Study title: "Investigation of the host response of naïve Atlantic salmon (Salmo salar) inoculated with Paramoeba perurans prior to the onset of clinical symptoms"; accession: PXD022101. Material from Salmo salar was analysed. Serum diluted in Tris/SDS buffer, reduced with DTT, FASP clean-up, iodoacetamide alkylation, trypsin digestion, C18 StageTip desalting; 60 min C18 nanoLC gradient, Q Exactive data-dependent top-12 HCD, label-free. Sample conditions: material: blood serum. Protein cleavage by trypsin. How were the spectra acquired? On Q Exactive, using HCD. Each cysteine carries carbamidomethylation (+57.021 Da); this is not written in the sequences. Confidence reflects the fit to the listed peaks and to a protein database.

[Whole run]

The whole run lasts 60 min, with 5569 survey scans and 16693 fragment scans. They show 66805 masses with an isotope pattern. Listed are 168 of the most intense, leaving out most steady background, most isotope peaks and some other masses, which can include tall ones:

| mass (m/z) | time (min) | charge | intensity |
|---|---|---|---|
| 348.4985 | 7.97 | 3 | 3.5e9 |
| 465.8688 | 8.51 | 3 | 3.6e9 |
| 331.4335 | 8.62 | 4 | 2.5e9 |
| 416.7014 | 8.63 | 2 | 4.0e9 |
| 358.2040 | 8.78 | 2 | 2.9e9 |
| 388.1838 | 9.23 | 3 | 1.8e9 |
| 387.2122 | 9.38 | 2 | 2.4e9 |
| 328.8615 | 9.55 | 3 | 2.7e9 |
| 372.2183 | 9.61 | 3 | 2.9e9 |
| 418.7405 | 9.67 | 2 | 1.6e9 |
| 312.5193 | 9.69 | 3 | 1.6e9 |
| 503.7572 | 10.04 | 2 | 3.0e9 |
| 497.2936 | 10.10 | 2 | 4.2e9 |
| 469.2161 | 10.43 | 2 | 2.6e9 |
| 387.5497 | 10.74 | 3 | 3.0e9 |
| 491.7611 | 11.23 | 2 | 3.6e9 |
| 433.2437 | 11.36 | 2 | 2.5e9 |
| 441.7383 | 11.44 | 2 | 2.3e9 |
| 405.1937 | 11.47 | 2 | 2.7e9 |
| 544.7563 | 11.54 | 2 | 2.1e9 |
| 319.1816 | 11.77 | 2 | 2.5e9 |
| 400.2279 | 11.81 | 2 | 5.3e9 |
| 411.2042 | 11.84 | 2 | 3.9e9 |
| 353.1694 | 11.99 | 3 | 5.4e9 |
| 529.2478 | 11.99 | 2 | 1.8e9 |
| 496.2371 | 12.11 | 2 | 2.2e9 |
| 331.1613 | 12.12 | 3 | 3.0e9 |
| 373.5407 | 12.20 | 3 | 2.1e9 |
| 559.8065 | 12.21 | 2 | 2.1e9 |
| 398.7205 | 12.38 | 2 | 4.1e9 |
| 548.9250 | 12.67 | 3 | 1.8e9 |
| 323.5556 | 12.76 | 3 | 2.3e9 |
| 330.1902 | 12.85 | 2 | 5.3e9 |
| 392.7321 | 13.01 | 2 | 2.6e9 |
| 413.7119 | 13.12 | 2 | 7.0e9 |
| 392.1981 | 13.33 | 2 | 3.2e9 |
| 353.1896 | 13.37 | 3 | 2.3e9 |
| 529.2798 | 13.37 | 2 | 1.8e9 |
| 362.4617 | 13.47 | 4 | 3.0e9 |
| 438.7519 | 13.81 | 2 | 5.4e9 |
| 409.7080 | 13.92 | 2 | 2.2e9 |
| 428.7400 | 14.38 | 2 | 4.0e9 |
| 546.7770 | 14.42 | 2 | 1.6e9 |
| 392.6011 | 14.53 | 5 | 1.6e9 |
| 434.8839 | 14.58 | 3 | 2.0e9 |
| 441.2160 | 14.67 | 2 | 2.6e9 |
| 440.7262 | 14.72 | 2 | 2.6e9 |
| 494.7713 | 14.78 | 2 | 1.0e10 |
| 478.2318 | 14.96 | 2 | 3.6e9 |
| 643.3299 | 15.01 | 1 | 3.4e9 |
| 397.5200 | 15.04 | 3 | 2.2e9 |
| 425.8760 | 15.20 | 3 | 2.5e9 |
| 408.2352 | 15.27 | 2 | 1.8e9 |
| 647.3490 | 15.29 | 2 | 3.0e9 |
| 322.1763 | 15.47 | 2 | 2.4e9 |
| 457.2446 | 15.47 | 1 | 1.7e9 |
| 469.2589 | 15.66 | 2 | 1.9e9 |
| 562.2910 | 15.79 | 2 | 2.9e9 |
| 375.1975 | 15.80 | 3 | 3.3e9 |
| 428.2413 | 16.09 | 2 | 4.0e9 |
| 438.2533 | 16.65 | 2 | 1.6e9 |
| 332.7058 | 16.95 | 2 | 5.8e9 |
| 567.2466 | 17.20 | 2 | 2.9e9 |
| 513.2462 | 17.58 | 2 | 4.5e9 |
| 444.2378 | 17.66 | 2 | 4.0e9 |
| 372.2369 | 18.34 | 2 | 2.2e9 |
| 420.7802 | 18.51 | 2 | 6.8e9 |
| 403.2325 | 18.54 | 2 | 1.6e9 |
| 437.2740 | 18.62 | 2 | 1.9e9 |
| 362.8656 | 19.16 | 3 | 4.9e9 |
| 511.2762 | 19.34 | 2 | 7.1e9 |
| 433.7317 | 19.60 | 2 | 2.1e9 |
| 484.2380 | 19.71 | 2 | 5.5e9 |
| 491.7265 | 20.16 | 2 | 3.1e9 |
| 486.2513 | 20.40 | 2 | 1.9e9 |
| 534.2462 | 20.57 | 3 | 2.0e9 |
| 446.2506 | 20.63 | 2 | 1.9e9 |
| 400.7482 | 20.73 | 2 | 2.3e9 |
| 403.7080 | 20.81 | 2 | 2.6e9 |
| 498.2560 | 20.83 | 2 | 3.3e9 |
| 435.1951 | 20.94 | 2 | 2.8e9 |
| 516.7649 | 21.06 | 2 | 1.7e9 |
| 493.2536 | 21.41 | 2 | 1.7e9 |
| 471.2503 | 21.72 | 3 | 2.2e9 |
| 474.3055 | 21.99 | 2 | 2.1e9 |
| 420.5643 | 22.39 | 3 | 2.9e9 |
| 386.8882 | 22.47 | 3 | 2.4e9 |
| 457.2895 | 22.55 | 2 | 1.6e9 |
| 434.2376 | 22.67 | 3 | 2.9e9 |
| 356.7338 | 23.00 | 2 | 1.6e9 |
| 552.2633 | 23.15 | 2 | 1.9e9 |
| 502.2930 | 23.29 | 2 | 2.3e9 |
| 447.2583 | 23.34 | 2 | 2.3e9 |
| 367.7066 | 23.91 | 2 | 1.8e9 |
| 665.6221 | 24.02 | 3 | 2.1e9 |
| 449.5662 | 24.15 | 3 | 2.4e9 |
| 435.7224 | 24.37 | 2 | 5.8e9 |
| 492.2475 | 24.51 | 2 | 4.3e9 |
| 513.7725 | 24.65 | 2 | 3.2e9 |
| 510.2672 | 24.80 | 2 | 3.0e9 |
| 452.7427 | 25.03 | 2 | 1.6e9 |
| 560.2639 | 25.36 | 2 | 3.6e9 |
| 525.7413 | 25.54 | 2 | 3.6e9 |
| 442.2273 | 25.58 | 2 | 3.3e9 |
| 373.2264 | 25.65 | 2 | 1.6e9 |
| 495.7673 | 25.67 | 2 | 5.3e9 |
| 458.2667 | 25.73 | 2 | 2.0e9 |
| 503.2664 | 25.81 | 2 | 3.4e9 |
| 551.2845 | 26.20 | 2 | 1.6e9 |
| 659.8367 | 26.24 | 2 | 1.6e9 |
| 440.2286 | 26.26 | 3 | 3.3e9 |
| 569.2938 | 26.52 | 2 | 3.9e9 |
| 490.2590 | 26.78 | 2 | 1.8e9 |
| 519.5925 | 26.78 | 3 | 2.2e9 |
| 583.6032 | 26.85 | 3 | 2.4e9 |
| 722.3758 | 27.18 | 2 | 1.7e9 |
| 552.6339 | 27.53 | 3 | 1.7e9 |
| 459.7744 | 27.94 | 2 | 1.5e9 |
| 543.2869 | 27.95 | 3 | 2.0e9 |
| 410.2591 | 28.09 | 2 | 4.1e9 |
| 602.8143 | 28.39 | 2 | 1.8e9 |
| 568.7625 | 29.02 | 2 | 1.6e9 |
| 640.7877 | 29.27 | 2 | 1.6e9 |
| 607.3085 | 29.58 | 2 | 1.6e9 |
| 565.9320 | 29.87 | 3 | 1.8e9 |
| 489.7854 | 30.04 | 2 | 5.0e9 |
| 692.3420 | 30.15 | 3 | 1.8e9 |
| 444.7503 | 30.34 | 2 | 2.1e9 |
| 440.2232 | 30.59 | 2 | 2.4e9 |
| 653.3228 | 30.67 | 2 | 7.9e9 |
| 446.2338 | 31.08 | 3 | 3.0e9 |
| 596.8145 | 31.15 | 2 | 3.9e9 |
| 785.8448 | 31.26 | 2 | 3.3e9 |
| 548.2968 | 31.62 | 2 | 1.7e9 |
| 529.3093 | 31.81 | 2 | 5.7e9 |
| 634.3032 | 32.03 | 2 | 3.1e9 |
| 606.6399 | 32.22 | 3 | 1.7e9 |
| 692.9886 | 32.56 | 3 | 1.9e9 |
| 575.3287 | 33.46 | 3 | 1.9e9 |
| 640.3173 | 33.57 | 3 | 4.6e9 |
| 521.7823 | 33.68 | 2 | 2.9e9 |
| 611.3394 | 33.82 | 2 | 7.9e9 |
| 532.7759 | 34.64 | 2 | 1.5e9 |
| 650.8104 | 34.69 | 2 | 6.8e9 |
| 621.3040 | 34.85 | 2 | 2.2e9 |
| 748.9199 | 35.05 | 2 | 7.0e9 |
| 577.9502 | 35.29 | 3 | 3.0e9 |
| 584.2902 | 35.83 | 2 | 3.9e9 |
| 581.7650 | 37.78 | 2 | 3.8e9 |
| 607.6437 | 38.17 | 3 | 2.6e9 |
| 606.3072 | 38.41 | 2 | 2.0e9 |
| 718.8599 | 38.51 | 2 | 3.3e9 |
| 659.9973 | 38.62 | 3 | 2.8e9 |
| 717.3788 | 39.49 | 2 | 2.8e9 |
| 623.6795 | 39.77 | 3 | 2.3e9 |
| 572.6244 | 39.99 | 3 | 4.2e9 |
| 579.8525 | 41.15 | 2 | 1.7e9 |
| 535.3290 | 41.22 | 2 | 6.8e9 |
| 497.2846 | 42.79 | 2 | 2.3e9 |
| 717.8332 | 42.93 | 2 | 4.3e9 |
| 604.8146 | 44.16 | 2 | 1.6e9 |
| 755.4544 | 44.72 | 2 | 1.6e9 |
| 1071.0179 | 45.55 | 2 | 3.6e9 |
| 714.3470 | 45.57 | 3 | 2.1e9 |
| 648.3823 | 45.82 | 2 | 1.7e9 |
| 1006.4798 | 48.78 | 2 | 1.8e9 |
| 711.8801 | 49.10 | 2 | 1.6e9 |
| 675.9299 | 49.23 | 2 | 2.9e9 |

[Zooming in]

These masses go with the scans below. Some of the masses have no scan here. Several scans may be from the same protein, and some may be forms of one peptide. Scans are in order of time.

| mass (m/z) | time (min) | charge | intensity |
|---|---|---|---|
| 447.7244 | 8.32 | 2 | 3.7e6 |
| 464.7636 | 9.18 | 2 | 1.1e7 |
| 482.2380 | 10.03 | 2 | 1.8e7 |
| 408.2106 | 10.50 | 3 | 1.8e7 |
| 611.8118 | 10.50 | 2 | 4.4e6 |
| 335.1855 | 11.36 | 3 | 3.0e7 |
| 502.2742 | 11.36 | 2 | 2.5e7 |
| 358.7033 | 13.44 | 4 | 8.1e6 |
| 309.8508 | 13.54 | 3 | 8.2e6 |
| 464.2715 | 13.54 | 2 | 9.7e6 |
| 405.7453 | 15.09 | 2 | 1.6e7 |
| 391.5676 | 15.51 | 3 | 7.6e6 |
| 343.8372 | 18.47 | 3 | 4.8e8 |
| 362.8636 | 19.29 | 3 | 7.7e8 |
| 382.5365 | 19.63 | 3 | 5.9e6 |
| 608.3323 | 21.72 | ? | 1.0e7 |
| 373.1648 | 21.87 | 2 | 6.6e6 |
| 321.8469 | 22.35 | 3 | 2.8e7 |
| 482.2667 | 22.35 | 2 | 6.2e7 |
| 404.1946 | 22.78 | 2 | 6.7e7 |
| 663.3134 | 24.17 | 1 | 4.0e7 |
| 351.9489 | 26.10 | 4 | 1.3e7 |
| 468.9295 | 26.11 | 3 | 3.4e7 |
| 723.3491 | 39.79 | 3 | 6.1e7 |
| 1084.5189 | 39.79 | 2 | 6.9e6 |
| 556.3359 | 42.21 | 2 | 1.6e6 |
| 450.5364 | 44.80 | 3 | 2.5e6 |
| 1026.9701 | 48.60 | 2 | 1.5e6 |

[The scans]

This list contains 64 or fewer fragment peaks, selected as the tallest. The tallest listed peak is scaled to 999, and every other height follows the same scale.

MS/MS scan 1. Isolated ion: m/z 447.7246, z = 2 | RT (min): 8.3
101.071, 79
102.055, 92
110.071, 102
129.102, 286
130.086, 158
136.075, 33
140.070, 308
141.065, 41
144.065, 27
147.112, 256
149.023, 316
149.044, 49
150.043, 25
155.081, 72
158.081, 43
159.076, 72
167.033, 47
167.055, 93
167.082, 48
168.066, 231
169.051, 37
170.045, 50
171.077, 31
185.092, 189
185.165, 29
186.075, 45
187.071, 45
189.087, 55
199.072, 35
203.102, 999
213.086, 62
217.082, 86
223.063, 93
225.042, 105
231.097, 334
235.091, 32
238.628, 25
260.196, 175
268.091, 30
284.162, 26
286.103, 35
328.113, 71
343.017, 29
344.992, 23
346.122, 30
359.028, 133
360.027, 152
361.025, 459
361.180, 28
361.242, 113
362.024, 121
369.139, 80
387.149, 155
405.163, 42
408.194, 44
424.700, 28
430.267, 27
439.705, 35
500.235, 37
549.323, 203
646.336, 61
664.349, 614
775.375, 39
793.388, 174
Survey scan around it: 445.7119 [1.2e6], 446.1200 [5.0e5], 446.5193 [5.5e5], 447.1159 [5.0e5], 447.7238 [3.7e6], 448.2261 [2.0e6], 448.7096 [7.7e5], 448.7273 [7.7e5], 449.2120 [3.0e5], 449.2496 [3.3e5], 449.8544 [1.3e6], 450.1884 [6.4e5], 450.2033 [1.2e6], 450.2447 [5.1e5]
Proposed peptide: TEDTSTLK
Match confidence: 0.99
Annotated peaks: a2 at 203.102, y6 at 664.349, b2 at 231.097, y1-H2O at 129.102, y1 at 147.112, y5 at 549.323, y2 at 260.196, y7 at 793.388, y1-NH3 at 130.086, y3 at 361.242, Imm-E at 102.055, internal DT at 217.082, b3-H2O at 328.113, b2-H2O at 213.086, y6-H2O at 646.336, internal TS at 189.087, internal DTST at 405.163, y7-H2O at 775.375, internal DT-H2O at 199.072, internal TS-H2O at 171.077, b3 at 346.122, y4-H2O at 430.267

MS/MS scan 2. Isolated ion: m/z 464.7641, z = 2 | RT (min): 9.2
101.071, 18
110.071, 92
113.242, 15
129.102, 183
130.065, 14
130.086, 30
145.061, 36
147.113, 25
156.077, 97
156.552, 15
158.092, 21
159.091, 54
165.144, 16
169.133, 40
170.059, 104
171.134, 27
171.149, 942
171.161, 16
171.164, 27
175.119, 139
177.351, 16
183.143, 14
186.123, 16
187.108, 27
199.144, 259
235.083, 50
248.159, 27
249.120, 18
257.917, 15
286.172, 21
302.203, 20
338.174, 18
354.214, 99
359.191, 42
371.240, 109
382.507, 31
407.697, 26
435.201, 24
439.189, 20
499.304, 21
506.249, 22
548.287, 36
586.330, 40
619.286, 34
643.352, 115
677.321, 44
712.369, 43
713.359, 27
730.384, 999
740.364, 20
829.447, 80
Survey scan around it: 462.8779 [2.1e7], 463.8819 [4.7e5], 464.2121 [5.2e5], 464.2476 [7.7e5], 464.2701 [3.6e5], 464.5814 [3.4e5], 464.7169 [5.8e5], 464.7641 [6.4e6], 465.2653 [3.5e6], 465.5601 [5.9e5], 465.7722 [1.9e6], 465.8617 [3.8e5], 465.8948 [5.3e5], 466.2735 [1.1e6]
Proposed peptide: VVSGSQPVR
Match confidence: 0.99
Annotated peaks: y7 at 730.384, a2 at 171.149, b2 at 199.144, y1 at 175.119, y6 at 643.352, y3 at 371.240, y3-NH3 at 354.214, y8 at 829.447, y7-H2O at 712.369, y5 at 586.330, internal SG at 145.061, y7-NH3 at 713.359, internal VS at 187.108, y1-NH3 at 158.092, b3 at 286.172, Imm-Q at 101.071

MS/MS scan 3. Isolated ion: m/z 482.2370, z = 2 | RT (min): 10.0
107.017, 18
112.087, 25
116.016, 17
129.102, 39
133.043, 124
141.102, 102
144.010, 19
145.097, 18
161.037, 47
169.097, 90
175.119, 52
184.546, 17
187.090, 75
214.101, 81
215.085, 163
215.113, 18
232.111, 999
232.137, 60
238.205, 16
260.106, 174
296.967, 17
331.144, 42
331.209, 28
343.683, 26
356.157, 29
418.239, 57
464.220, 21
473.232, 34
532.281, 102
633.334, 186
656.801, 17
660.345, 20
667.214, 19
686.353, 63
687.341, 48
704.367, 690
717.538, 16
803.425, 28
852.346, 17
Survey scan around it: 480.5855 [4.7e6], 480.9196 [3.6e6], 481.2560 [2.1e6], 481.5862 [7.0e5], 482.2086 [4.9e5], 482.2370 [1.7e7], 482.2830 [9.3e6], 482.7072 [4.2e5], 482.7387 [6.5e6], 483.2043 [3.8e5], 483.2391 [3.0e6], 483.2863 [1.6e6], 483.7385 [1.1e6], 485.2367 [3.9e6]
Proposed peptide: CVATNSVGR
Match confidence: 0.99
Annotated peaks: a2 at 232.111, y7 at 704.367, y6 at 633.334, b2 at 260.106, a1 at 133.043, y5 at 532.281, y7-H2O at 686.353, y2 at 232.137, y4 at 418.239, y1 at 175.119, y7-NH3 at 687.341, b3 at 331.144, precursor-H2O^2 at 473.232, y3 at 331.209, y8 at 803.425, y7-H2O^2 at 343.683, Imm-R-NH3 at 112.087, y2-NH3 at 215.113

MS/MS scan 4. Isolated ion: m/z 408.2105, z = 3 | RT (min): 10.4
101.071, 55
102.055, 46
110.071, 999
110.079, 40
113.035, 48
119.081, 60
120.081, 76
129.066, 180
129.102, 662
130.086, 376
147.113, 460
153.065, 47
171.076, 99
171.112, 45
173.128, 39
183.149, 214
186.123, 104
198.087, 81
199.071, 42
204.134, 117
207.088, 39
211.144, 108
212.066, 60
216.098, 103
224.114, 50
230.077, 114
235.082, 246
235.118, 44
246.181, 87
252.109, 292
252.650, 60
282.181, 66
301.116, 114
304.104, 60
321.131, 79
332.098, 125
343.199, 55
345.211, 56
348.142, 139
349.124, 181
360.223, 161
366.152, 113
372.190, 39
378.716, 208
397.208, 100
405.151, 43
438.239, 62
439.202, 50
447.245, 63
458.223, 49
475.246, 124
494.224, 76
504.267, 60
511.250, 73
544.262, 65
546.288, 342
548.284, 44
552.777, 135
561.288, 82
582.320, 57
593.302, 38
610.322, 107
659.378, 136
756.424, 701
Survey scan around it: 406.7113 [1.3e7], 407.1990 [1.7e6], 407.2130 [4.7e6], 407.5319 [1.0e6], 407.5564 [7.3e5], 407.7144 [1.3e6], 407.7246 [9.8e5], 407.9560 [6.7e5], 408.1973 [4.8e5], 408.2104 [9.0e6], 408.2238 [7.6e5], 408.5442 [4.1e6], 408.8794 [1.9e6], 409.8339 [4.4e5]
Proposed peptide: TNNHPLADNVK
Match confidence: 0.99
Annotated peaks: Imm-H at 110.071, y7 at 756.424, y1-H2O at 129.102, y1 at 147.113, y1-NH3 at 130.086, y5 at 546.288, internal NH at 252.109, internal PL-CO at 183.149, y7^2 at 378.716, y3 at 360.223, y6 at 659.378, y10-NH3^2 at 552.777, y4 at 475.246, internal ADN at 301.116, internal DN at 230.077, internal NNH at 366.152, internal PL at 211.144, internal PLADNV at 610.322, b2 at 216.098, internal PLAD at 397.208, y2 at 246.181, y10^2 at 561.288, b2-H2O at 198.087, internal PLADN at 511.250, internal PLA at 282.181, y8^2 at 447.245, y8-H2O^2 at 438.239, y9^2 at 504.267, y3-NH3 at 343.199, internal NH-CO at 224.114, y4-NH3 at 458.223, internal HP at 235.118, b2-NH3 at 199.071

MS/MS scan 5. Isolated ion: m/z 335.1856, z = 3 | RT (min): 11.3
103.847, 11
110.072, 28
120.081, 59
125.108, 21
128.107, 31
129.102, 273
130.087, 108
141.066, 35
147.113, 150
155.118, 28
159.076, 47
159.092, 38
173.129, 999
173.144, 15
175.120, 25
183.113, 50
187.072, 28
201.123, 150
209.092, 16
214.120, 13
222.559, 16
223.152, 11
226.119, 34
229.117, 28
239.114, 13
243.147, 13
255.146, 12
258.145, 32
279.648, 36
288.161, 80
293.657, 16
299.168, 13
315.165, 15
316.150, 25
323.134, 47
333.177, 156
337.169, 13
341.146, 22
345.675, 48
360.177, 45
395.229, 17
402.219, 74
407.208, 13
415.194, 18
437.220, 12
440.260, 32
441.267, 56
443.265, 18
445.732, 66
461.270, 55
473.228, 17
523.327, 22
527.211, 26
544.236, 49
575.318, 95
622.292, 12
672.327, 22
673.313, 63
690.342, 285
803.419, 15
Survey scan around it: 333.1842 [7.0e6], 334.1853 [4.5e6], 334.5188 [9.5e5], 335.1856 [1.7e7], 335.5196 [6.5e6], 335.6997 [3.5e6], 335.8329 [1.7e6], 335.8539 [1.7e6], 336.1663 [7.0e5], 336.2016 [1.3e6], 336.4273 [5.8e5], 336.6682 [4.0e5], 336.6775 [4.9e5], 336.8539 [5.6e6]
Proposed peptide: LSLDNKGEK
Match confidence: 0.99
Annotated peaks: a2 at 173.129, y6 at 690.342, y1-H2O at 129.102, y3 at 333.177, y1 at 147.113, b2 at 201.123, y1-NH3 at 130.087, y5 at 575.318, y5^2 at 288.161, y7^2 at 402.219, y8^2 at 445.732, y6-NH3 at 673.313, y4 at 461.270, b2-H2O at 183.113, y6^2 at 345.675, internal GE-CO at 159.076, y5-NH3^2 at 279.648, y2-H2O at 258.145, internal GE at 187.072, internal LD at 229.117, y3-NH3 at 316.150, y6-H2O at 672.327, internal DNKG at 415.194, y4-H2O at 443.265, y7 at 803.419, y3-H2O at 315.165, internal NK at 243.147, y8-NH3^2 at 437.220

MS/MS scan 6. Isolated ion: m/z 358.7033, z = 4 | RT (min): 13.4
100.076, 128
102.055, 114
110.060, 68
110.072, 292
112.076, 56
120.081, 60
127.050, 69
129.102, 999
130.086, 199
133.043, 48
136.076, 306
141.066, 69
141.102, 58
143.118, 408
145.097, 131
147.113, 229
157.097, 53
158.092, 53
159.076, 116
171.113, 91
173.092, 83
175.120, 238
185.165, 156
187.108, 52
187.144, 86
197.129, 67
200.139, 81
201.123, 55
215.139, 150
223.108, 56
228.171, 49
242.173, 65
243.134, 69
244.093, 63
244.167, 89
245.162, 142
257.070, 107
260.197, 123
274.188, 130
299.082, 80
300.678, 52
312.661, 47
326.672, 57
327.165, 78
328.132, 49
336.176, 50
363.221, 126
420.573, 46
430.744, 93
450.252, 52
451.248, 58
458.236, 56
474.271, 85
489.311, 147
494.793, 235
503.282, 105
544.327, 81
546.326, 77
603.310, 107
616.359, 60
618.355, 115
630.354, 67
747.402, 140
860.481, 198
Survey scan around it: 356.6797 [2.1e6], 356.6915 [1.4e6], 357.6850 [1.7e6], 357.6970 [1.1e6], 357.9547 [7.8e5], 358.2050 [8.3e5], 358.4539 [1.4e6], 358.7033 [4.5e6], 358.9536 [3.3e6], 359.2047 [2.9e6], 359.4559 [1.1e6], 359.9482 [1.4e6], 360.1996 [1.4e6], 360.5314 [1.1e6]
Proposed peptide: ATGDVKLEESKVR
Match confidence: 0.90
Annotated peaks: y1 at 175.120, y8^2 at 494.793, y7 at 860.481, y4 at 489.311, y4^2 at 245.162, y6 at 747.402, a2 at 145.097, y2 at 274.188, y9^3 at 363.221, y5 at 618.355, Imm-E at 102.055, y7^2 at 430.744, b2 at 173.092, y9^2 at 544.327, y11^2 at 630.354, y1-NH3 at 158.092, y5-H2O^2 at 300.678, y11^3 at 420.573

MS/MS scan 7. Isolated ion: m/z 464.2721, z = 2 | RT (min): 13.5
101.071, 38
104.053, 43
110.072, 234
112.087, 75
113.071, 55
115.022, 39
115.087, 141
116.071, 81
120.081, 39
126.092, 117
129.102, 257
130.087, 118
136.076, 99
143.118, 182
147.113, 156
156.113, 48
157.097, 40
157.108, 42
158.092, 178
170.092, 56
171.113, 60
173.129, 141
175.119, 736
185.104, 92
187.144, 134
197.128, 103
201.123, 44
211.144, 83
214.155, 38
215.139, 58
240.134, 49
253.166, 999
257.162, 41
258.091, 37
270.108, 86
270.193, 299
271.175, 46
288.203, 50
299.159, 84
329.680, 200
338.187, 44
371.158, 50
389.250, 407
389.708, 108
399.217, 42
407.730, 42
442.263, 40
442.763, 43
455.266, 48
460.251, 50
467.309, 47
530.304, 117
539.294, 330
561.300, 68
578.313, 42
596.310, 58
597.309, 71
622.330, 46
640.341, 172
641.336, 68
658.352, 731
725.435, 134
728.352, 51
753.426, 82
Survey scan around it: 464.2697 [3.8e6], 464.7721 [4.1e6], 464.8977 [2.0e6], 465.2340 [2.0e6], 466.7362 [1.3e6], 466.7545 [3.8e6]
Proposed peptide: LRPGDTLR
Match confidence: 0.99
Annotated peaks: b2-NH3 at 253.166, y1 at 175.119, y6 at 658.352, y3 at 389.250, b5 at 539.294, b2 at 270.193, y6^2 at 329.680, y1-NH3 at 158.092, b6 at 640.341, internal TL-CO at 187.144, a7 at 725.435, internal TL-H2O at 197.128, internal PGD at 270.108, b7 at 753.426, Imm-R-NH3 at 112.087, y5 at 561.300, internal TL at 215.139, y2 at 288.203, internal PGDT at 371.158, precursor-H2O^2 at 455.266, y2-NH3 at 271.175, b6-H2O at 622.330, y7-NH3^2 at 399.217, y1-H2O at 157.108, y7^2 at 407.730

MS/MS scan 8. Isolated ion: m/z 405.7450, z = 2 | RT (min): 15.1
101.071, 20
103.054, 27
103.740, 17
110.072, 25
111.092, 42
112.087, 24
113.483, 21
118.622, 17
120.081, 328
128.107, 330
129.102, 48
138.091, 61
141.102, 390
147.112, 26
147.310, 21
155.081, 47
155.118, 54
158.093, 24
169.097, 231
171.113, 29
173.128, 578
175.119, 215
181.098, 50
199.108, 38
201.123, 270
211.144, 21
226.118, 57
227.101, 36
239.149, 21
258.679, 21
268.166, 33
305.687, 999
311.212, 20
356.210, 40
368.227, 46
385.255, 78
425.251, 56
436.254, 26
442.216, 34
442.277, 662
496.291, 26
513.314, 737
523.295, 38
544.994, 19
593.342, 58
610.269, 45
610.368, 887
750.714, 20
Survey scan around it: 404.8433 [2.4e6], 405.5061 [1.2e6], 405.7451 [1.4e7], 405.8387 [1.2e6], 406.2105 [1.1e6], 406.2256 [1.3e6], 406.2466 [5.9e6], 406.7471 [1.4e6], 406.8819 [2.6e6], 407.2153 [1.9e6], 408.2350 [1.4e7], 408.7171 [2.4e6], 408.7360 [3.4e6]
Proposed peptide: VTPAGPLR
Match confidence: 0.99
Annotated peaks: y6^2 at 305.687, y6 at 610.368, y5 at 513.314, y4 at 442.277, a2 at 173.128, internal PA-CO at 141.102, b2 at 201.123, internal PA at 169.097, y1 at 175.119, y3 at 385.255, y6-NH3 at 593.342, internal PAG at 226.118, y4-NH3 at 425.251, internal TP-H2O at 181.098, internal GP at 155.081, y3-NH3 at 368.227, y7^2 at 356.210, internal TP at 199.108, internal GPL at 268.166, internal TP-CO at 171.113, internal PAGPL at 436.254, y5-NH3 at 496.291, Imm-R-NH3 at 112.087, y1-NH3 at 158.093, internal PL at 211.144

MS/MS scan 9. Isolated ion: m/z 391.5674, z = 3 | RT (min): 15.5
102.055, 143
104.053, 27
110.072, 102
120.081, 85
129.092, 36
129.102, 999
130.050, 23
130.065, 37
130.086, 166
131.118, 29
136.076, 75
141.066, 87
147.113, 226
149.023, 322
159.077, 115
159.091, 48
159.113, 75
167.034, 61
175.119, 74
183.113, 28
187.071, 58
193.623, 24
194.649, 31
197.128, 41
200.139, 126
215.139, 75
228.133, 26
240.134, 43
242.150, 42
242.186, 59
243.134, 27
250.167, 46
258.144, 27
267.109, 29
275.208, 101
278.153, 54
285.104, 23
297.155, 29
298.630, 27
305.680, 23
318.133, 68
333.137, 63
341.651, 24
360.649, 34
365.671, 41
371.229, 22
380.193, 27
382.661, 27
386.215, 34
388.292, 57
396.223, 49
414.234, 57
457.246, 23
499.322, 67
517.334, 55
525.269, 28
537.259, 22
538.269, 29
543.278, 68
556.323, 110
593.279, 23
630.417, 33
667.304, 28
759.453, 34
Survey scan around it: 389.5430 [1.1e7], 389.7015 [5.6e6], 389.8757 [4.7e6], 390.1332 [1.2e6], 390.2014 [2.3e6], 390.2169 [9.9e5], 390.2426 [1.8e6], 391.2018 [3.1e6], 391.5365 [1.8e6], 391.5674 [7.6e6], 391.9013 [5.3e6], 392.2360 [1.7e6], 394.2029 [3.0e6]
Proposed peptide: GEKVEIELKK
Match confidence: 0.99
Annotated peaks: y1-H2O at 129.102, y1 at 147.113, y1-NH3 at 130.086, Imm-E at 102.055, a2 at 159.077, y2 at 275.208, b5 at 543.278, y4-H2O at 499.322, b2 at 187.071, y3 at 388.292, b4 at 414.234, y4 at 517.334, b4-H2O at 396.223, y4-H2O^2 at 250.167, y5 at 630.417, y3^2 at 194.649, b3-H2O at 297.155, b5-H2O at 525.269, y6-H2O^2 at 371.229

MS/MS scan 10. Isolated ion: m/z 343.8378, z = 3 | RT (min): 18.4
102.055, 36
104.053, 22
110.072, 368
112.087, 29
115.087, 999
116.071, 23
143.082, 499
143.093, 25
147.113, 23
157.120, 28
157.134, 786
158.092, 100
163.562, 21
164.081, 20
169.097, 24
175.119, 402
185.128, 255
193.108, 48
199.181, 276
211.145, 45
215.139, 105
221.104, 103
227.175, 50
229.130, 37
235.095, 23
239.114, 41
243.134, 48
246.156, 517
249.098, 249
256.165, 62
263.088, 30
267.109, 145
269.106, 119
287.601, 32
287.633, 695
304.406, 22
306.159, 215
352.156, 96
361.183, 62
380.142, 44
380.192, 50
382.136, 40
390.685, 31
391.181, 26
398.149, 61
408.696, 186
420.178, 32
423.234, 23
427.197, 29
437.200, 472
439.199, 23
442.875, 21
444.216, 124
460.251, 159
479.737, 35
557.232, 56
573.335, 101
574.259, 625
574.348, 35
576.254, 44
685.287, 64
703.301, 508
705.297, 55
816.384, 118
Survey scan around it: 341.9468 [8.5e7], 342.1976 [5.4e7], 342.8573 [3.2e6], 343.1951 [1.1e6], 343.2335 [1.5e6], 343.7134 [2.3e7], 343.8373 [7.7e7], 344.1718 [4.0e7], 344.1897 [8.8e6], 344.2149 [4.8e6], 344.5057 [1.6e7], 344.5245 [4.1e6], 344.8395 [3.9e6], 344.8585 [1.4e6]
Proposed peptide: not identified

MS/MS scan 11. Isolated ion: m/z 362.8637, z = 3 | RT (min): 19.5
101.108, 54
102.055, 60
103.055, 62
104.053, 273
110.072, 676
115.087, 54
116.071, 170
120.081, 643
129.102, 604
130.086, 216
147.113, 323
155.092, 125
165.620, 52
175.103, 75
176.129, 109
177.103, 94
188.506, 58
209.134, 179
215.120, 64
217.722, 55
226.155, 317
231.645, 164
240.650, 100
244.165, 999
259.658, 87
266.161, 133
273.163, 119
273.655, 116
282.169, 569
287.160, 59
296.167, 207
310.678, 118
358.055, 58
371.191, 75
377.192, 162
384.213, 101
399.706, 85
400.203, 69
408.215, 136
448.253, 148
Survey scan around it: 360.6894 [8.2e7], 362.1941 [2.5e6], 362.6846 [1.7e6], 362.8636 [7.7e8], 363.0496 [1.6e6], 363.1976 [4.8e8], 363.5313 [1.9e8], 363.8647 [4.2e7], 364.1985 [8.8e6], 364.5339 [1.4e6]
Proposed peptide: unassigned

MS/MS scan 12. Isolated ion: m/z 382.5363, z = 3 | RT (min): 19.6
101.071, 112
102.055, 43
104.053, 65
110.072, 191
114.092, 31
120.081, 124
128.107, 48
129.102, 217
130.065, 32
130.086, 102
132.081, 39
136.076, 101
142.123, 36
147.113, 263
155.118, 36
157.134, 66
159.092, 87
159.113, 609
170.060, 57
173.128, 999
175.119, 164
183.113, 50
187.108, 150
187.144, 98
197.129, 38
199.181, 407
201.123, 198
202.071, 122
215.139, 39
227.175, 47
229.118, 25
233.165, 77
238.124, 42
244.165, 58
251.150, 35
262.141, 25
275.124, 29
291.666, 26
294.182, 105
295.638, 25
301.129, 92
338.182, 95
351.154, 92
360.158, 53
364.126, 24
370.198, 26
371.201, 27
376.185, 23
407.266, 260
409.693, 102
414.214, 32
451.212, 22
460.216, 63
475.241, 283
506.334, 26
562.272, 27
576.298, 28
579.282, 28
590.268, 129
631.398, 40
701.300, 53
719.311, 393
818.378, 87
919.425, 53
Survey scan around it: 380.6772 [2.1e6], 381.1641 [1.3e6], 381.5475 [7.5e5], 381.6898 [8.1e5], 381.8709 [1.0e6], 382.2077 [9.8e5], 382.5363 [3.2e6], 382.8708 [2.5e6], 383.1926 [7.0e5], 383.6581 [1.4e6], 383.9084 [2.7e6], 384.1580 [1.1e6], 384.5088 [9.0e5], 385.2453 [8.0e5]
Proposed peptide: IITVEDHYR
Match confidence: 0.99
Annotated peaks: a2 at 199.181, y5 at 719.311, y3 at 475.241, Imm-H at 110.072, y1 at 175.119, y4 at 590.268, y6^2 at 409.693, Imm-Y at 136.076, y2 at 338.182, y5-H2O^2 at 351.154, y6 at 818.378, y7^2 at 460.216, y5^2 at 360.158, y7 at 919.425, y5-H2O at 701.300, b2 at 227.175, Imm-E at 102.055, y3^2 at 238.124, y4^2 at 295.638, y7-H2O^2 at 451.212

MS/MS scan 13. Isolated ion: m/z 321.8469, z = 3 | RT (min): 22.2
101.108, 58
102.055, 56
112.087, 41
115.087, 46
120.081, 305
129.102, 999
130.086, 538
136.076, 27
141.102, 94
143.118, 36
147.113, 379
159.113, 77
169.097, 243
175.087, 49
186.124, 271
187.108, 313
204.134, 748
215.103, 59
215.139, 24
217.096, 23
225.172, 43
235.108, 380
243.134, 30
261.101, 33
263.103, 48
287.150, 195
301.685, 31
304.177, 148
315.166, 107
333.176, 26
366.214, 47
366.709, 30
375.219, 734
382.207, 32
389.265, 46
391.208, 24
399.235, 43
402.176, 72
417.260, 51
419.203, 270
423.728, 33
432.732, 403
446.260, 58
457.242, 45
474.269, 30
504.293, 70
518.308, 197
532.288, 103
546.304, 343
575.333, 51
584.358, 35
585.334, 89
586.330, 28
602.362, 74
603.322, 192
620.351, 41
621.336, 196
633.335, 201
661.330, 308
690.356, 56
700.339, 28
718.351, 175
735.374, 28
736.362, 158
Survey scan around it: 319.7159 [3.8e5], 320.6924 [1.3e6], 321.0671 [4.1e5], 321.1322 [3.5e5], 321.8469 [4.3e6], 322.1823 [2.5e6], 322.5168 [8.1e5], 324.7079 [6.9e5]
Proposed peptide: VDFRLEGK
Match confidence: 0.99
Annotated peaks: y1-H2O at 129.102, y2 at 204.134, y6^2 at 375.219, y1-NH3 at 130.086, y7^2 at 432.732, internal DF-CO at 235.108, y1 at 147.113, internal FRLE at 546.304, a2 at 187.108, Imm-F at 120.081, y2-H2O at 186.124, internal DFR at 419.203, internal FR at 304.177, y3-H2O at 315.166, internal DFRL at 532.288, y5-NH3 at 585.334, y5 at 602.362, b2 at 215.103, y4 at 446.260, Imm-K at 101.108, Imm-E at 102.055, internal FRL at 417.260, internal DF at 263.103, y6-H2O^2 at 366.214, internal RLE at 399.235, Imm-R-NH3 at 112.087, y7-H2O^2 at 423.728, y5^2 at 301.685, internal LE at 243.134, y6-NH3^2 at 366.709, y3 at 333.176, internal LE-CO at 215.139

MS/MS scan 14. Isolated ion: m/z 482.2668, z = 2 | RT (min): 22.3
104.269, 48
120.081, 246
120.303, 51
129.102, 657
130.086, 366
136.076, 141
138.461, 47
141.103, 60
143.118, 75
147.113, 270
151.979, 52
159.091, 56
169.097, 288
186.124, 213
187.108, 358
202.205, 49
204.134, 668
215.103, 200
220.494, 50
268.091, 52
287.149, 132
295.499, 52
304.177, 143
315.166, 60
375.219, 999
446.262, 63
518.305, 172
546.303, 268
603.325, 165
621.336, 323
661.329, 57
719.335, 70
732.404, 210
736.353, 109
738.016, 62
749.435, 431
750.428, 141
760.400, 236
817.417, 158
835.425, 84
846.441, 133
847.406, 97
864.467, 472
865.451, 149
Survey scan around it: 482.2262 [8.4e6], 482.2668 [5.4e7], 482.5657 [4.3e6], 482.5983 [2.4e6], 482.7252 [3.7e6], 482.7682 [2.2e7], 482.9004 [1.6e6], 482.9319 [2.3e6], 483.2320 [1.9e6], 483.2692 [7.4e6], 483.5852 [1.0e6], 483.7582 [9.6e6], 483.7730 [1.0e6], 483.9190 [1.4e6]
The same neutral mass as scan 13, in a different charge state and at about the same time. The peaks in common include scan 13's b2, y1, y2, y4 and y6^2.
Proposed peptide: VDFRLEGK
Match confidence: 0.99
Annotated peaks: y6^2 at 375.219, y2 at 204.134, y1-H2O at 129.102, y7 at 864.467, y6 at 749.435, y1-NH3 at 130.086, a2 at 187.108, y1 at 147.113, internal FRLE at 546.303, Imm-F at 120.081, b6 at 760.400, y2-H2O at 186.124, y6-NH3 at 732.404, b2 at 215.103, b7 at 817.417, internal FR at 304.177, y7-H2O at 846.441, y4 at 446.262, y3-H2O at 315.166

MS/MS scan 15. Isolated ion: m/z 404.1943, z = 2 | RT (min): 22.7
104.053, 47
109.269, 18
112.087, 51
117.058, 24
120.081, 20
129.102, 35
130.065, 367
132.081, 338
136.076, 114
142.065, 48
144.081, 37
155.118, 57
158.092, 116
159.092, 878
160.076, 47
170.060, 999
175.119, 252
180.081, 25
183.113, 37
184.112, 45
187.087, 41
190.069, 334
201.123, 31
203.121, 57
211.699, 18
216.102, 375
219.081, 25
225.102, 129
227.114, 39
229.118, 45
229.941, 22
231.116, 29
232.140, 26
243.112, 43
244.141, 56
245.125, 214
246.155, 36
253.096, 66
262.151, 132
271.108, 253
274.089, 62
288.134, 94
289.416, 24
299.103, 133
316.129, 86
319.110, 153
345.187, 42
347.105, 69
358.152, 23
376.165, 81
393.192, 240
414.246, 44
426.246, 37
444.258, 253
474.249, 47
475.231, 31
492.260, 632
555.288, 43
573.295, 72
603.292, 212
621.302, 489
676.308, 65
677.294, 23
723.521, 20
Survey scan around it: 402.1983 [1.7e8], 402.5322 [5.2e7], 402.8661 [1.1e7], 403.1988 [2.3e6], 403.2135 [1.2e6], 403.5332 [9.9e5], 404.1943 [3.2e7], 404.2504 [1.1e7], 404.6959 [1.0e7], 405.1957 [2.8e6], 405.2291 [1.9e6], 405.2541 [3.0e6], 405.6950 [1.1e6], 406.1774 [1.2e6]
Proposed peptide: none found

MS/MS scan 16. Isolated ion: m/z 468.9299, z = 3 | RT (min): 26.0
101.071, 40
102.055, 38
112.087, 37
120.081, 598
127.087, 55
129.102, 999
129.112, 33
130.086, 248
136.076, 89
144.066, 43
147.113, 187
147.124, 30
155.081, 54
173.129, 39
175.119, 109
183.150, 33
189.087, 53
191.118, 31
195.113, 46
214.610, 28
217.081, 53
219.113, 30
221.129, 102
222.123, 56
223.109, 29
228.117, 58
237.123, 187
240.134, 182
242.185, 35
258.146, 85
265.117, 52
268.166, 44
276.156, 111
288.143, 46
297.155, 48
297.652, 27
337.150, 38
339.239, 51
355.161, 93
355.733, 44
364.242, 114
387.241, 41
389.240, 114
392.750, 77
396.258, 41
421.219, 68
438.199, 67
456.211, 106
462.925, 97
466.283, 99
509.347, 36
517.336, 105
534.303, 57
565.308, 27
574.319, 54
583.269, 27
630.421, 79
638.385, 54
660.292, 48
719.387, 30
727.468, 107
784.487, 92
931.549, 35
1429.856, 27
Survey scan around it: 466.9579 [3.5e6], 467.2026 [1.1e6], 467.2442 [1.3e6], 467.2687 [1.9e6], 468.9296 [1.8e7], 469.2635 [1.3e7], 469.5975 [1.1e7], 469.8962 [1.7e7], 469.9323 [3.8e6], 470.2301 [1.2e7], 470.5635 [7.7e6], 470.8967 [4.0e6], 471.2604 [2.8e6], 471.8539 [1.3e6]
Proposed peptide: EKDTFGPLKLEK
Match confidence: 0.99
Annotated peaks: y1-H2O at 129.102, Imm-F at 120.081, y1-NH3 at 130.086, y1 at 147.113, b2-H2O at 240.134, y6^2 at 364.242, y3 at 389.240, y2 at 276.156, y6 at 727.468, b4-H2O at 456.211, y4 at 517.336, y8^2 at 466.283, precursor-H2O^3 at 462.925, b3-H2O at 355.161, y7 at 784.487, b2 at 258.146, y5 at 630.421, y7^2 at 392.750, internal GP-CO at 127.087, y10^2 at 574.319, internal GP at 155.081, internal DT-CO at 189.087, internal DT at 217.081, internal PLK at 339.239, b6-H2O at 660.292, internal GPL at 268.166, internal GPLK at 396.258, a1 at 102.055, y8 at 931.549, internal LK at 242.185, b10^2 at 565.308

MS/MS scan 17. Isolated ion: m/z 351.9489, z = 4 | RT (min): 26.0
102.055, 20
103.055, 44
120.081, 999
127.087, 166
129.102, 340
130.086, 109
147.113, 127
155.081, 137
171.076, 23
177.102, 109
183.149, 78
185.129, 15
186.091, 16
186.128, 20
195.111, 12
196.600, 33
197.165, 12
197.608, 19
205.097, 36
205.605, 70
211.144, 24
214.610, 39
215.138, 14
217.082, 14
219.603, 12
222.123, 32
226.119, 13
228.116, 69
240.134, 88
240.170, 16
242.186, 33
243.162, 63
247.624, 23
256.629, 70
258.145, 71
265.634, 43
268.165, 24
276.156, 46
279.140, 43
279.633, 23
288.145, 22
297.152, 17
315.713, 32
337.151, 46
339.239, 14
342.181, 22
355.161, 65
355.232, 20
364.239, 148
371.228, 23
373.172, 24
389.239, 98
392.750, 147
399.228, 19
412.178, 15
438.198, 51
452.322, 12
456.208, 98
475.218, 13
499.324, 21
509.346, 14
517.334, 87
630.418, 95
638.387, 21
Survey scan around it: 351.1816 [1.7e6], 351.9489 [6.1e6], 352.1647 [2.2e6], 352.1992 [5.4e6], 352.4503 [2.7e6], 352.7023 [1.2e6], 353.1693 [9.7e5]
The same neutral mass as scan 16, at another charge and at about the same time. Shared peaks include that scan's b2, y1, y2, y3, y4, y5, y6^2 and y7^2.
Proposed peptide: EKDTFGPLKLEK
Match confidence: 0.99
Annotated peaks: Imm-F at 120.081, y1-H2O at 129.102, internal GP-CO at 127.087, y6^2 at 364.239, y7^2 at 392.750, internal GP at 155.081, y1 at 147.113, y1-NH3 at 130.086, internal FG-CO at 177.102, b4-H2O at 456.208, y3 at 389.239, y5 at 630.418, b2-H2O at 240.134, y4 at 517.334, internal PL-CO at 183.149, b2 at 258.145, b3-H2O at 355.161, y6^3 at 243.162, y2 at 276.156, internal FG at 205.097, internal LK at 242.186, y5^2 at 315.713, internal PL at 211.144, internal GPL at 268.165, b3 at 373.172, y3-H2O at 371.228, y4-H2O at 499.324, a1 at 102.055, y6-H2O^2 at 355.232, internal PLK at 339.239, internal DT at 217.082, internal PLKL at 452.322

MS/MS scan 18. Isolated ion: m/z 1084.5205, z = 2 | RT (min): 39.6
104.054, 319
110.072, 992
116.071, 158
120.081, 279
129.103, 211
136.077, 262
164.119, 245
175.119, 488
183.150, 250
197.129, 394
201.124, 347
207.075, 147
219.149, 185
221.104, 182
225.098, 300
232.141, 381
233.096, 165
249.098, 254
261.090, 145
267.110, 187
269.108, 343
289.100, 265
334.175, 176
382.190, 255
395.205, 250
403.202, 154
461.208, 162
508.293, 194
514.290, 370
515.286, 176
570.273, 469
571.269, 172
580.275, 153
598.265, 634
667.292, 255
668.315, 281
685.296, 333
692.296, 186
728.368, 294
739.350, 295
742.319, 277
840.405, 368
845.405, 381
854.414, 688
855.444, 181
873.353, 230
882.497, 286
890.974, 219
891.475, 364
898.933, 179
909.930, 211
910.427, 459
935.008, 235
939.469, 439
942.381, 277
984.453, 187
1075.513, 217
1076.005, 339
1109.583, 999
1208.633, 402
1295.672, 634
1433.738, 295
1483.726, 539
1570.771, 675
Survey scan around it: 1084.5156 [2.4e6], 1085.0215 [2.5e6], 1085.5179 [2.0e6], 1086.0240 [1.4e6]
Proposed peptide: VTMEHSGMSVGLVTACLYGR
Match confidence: 0.99
Annotated peaks: y10 at 1109.583, Imm-H at 110.072, y16^2 at 854.414, y15 at 1570.771, y12 at 1295.672, b5 at 598.265, y14 at 1483.726, y1 at 175.119, a5 at 570.273, y17-NH3^2 at 910.427, y8 at 939.469, y11 at 1208.633, y16-H2O^2 at 845.405, y2 at 232.141, y7 at 840.405, b2 at 201.124, precursor-NH3^2 at 1076.005, b6 at 685.296, Imm-M at 104.054, internal HS at 225.098, y6 at 739.350, y5 at 668.315, b7 at 742.319, b9-H2O at 942.381, Imm-Y at 136.077, b6-H2O at 667.292, internal EH-H2O at 249.098, y3 at 395.205, b8 at 873.353, precursor-H2O^2 at 1075.513, y17-H2O^2 at 909.930, y4 at 508.293, y18^2 at 984.453, internal EH at 267.110, internal LYG at 334.175, internal TM at 233.096, b4 at 461.208, internal ME at 261.090

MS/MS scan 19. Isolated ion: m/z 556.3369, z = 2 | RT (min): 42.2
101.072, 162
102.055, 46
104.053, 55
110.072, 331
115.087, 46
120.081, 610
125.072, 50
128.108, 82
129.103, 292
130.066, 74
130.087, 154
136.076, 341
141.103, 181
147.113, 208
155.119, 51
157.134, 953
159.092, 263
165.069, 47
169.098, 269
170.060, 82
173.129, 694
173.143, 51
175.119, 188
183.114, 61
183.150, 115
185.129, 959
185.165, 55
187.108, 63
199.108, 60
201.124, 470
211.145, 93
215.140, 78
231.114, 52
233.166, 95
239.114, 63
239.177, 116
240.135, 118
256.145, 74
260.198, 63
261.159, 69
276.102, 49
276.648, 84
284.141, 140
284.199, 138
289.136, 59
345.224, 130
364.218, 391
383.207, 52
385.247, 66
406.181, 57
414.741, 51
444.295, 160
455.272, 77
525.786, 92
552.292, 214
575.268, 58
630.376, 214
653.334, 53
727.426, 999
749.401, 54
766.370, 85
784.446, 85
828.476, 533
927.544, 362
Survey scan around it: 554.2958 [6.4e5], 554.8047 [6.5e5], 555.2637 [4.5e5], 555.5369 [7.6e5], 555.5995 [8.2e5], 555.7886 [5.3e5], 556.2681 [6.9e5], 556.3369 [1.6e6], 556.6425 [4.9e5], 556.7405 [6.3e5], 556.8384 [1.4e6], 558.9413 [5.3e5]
Proposed peptide: ALVTPWVGLR
Match confidence: 0.99
Annotated peaks: y6 at 727.426, b2 at 185.129, a2 at 157.134, internal VT-CO at 173.129, y7 at 828.476, internal VT at 201.124, y6^2 at 364.218, y8 at 927.544, Imm-W at 159.092, y5 at 630.376, y1 at 175.119, y4 at 444.295, internal PW at 284.141, b3 at 284.199, y3 at 345.224, y8-H2O^2 at 455.272, internal PW-CO at 256.145, b4 at 385.247, internal VT-H2O at 183.114, internal TP at 199.108, internal PWV at 383.207, y7^2 at 414.741

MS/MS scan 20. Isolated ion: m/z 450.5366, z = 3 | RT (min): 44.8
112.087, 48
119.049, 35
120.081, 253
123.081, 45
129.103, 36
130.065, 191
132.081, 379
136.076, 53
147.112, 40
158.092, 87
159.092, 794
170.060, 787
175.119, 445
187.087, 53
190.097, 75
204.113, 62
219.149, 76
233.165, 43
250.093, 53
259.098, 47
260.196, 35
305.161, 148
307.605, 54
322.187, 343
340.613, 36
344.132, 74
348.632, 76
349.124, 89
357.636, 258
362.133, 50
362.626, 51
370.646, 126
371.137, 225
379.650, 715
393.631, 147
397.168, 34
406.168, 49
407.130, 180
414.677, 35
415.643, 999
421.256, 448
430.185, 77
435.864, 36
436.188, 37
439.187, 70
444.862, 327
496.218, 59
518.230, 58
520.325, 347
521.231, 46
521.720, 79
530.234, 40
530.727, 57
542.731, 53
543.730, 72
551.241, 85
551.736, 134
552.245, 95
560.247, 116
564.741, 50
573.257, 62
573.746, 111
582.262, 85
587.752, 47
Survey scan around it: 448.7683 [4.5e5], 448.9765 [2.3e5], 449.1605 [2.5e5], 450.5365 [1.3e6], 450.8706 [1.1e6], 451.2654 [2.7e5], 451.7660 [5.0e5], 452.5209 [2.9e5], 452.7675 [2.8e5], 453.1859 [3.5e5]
Proposed peptide: WQFNTDVVFR plus a calcium ion in place of two protons (+37.947 Da), site not determined
Match confidence: 0.90
Annotated peaks: Imm-W at 159.092, y3 at 421.256, y1 at 175.119, y4 at 520.325, y2 at 322.187, precursor-NH3^3 at 444.862, Imm-F at 120.081, y2-NH3 at 305.161, y9-NH3^2 at 573.746, y1-NH3 at 158.092, y9^2 at 582.262, y9-H2O^2 at 573.257, y8^2 at 518.230, Imm-R-NH3 at 112.087, y7-NH3^2 at 436.188

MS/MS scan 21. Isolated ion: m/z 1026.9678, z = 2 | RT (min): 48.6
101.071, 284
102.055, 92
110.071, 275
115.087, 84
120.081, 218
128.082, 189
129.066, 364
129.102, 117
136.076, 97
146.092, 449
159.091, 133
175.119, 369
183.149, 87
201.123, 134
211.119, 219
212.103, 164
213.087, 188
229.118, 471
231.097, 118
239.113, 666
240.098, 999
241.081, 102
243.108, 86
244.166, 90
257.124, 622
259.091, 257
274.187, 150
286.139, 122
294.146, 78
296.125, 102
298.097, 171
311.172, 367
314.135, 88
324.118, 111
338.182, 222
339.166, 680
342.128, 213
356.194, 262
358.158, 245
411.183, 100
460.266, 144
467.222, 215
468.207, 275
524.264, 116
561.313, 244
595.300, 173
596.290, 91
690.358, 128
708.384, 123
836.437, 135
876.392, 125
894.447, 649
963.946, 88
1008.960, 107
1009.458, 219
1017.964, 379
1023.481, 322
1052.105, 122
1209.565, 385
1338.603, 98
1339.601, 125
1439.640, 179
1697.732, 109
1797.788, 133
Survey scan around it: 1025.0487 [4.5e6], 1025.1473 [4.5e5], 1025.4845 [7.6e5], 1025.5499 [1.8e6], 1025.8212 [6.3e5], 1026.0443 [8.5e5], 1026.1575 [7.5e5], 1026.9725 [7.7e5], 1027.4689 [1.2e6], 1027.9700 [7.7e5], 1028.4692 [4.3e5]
Proposed peptide: QQVEETEWEGFETWVR
Match confidence: 0.99
Annotated peaks: b2-NH3 at 240.098, b3-NH3 at 339.166, b2-H2O at 239.113, y7 at 894.447, b2 at 257.124, internal VE at 229.118, y9 at 1209.565, precursor-H2O^2 at 1017.964, y1 at 175.119, y8 at 1023.481, a1 at 101.071, b4-NH3 at 468.207, b3 at 356.194, internal EE at 259.091, internal VEE at 358.158, y4 at 561.313, b3-H2O at 338.182, Imm-F at 120.081, b4-H2O at 467.222, internal ET-H2O at 213.087, y11 at 1439.640, y2 at 274.187, y3 at 460.266, internal VE-CO at 201.123, Imm-W at 159.091, y5 at 690.358, y10+i at 1339.601, internal ET at 231.097, y13 at 1697.732, internal EE-H2O at 241.081, y10 at 1338.603, Imm-E at 102.055

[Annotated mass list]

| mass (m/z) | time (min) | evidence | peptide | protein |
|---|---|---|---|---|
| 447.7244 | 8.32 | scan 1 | TEDTSTLK | Basement membrane-specific heparan sulfate proteoglycan core protein (A0ABM3CJF6) |
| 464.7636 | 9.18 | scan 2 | VVSGSQPVR | Basement membrane-specific heparan sulfate proteoglycan core protein (A0ABM3CJF6) |
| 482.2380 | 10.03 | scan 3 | CVATNSVGR | Basement membrane-specific heparan sulfate proteoglycan core protein (A0ABM3CJF6) |
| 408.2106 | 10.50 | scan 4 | TNNHPLADNVK | Basement membrane-specific heparan sulfate proteoglycan core protein (A0ABM3CJF6) |
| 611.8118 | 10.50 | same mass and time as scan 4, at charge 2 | TNNHPLADNVK | Basement membrane-specific heparan sulfate proteoglycan core protein (A0ABM3CJF6) |
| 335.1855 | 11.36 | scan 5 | LSLDNKGEK | Complement C4 (A0ABM3EVL7) |
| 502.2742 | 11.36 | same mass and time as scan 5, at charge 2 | LSLDNKGEK | Complement C4 (A0ABM3EVL7) |
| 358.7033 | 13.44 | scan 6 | ATGDVKLEESKVR | Complement C4 (A0ABM3EVL7) |
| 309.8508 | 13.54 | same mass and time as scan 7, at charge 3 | LRPGDTLR | Basement membrane-specific heparan sulfate proteoglycan core protein (A0ABM3CJF6) |
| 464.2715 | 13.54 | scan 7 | LRPGDTLR | Basement membrane-specific heparan sulfate proteoglycan core protein (A0ABM3CJF6) |
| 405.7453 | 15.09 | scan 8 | VTPAGPLR | Basement membrane-specific heparan sulfate proteoglycan core protein (A0ABM3CJF6) |
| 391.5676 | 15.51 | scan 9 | GEKVEIELKK | Complement C4 (A0ABM3EVL7) |
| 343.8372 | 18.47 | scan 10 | no label | - |
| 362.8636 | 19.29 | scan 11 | no label | - |
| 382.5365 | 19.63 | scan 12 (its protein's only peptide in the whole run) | IITVEDHYR | Transketolase (A0ABM3D135) (rests on one peptide) |
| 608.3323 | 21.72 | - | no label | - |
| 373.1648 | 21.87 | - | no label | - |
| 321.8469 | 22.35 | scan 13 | VDFRLEGK | a variant or close relative of Biotinidase (A0A1S3M651) |
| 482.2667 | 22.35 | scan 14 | VDFRLEGK | a variant or close relative of Biotinidase (A0A1S3M651) |
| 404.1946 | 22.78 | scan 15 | no label | - |
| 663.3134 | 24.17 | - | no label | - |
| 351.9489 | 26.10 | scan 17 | EKDTFGPLKLEK | Complement C4 (A0ABM3EVL7) |
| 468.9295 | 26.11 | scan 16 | EKDTFGPLKLEK | Complement C4 (A0ABM3EVL7) |
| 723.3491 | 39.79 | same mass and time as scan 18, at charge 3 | VTMEHSGMSVGLVTACLYGR | a variant or close relative of Biotinidase (A0A1S3M651) |
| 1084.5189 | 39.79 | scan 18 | VTMEHSGMSVGLVTACLYGR | a variant or close relative of Biotinidase (A0A1S3M651) |
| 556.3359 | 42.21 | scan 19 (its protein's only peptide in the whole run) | ALVTPWVGLR | Attractin isoform X1 (A0ABM3DNW0) (rests on one peptide) |
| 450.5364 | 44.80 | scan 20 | WQFNTDVVFR and a calcium ion in place of two protons (+37.947 Da), position not fixed by the fragments | Biotinidase (A0A1S3M651) |
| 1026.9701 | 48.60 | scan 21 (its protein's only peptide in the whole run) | QQVEETEWEGFETWVR | HG2A (rests on one peptide) |

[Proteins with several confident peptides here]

- Scans 1, 2, 3, 4, 7 and 8: 6 peptides of Basement membrane-specific heparan sulfate proteoglycan core protein (LOC106592278, A0ABM3CJF6). These scans cover residues 45-53, 59-69, 92-100, 117-124, 159-166 and 308-315 of its 384 residues.
- Scans 5, 6, 9, 16 and 17: 4 peptides of Complement C4 (LOC106573398, A0ABM3EVL7). These scans cover residues 1330-1345, 1579-1590 and 1633-1645 of its 1724 residues.
- Scans 13, 14, 18 and 20: 3 peptides of Biotinidase (LOC106570600, A0A1S3M651) or of its close relatives.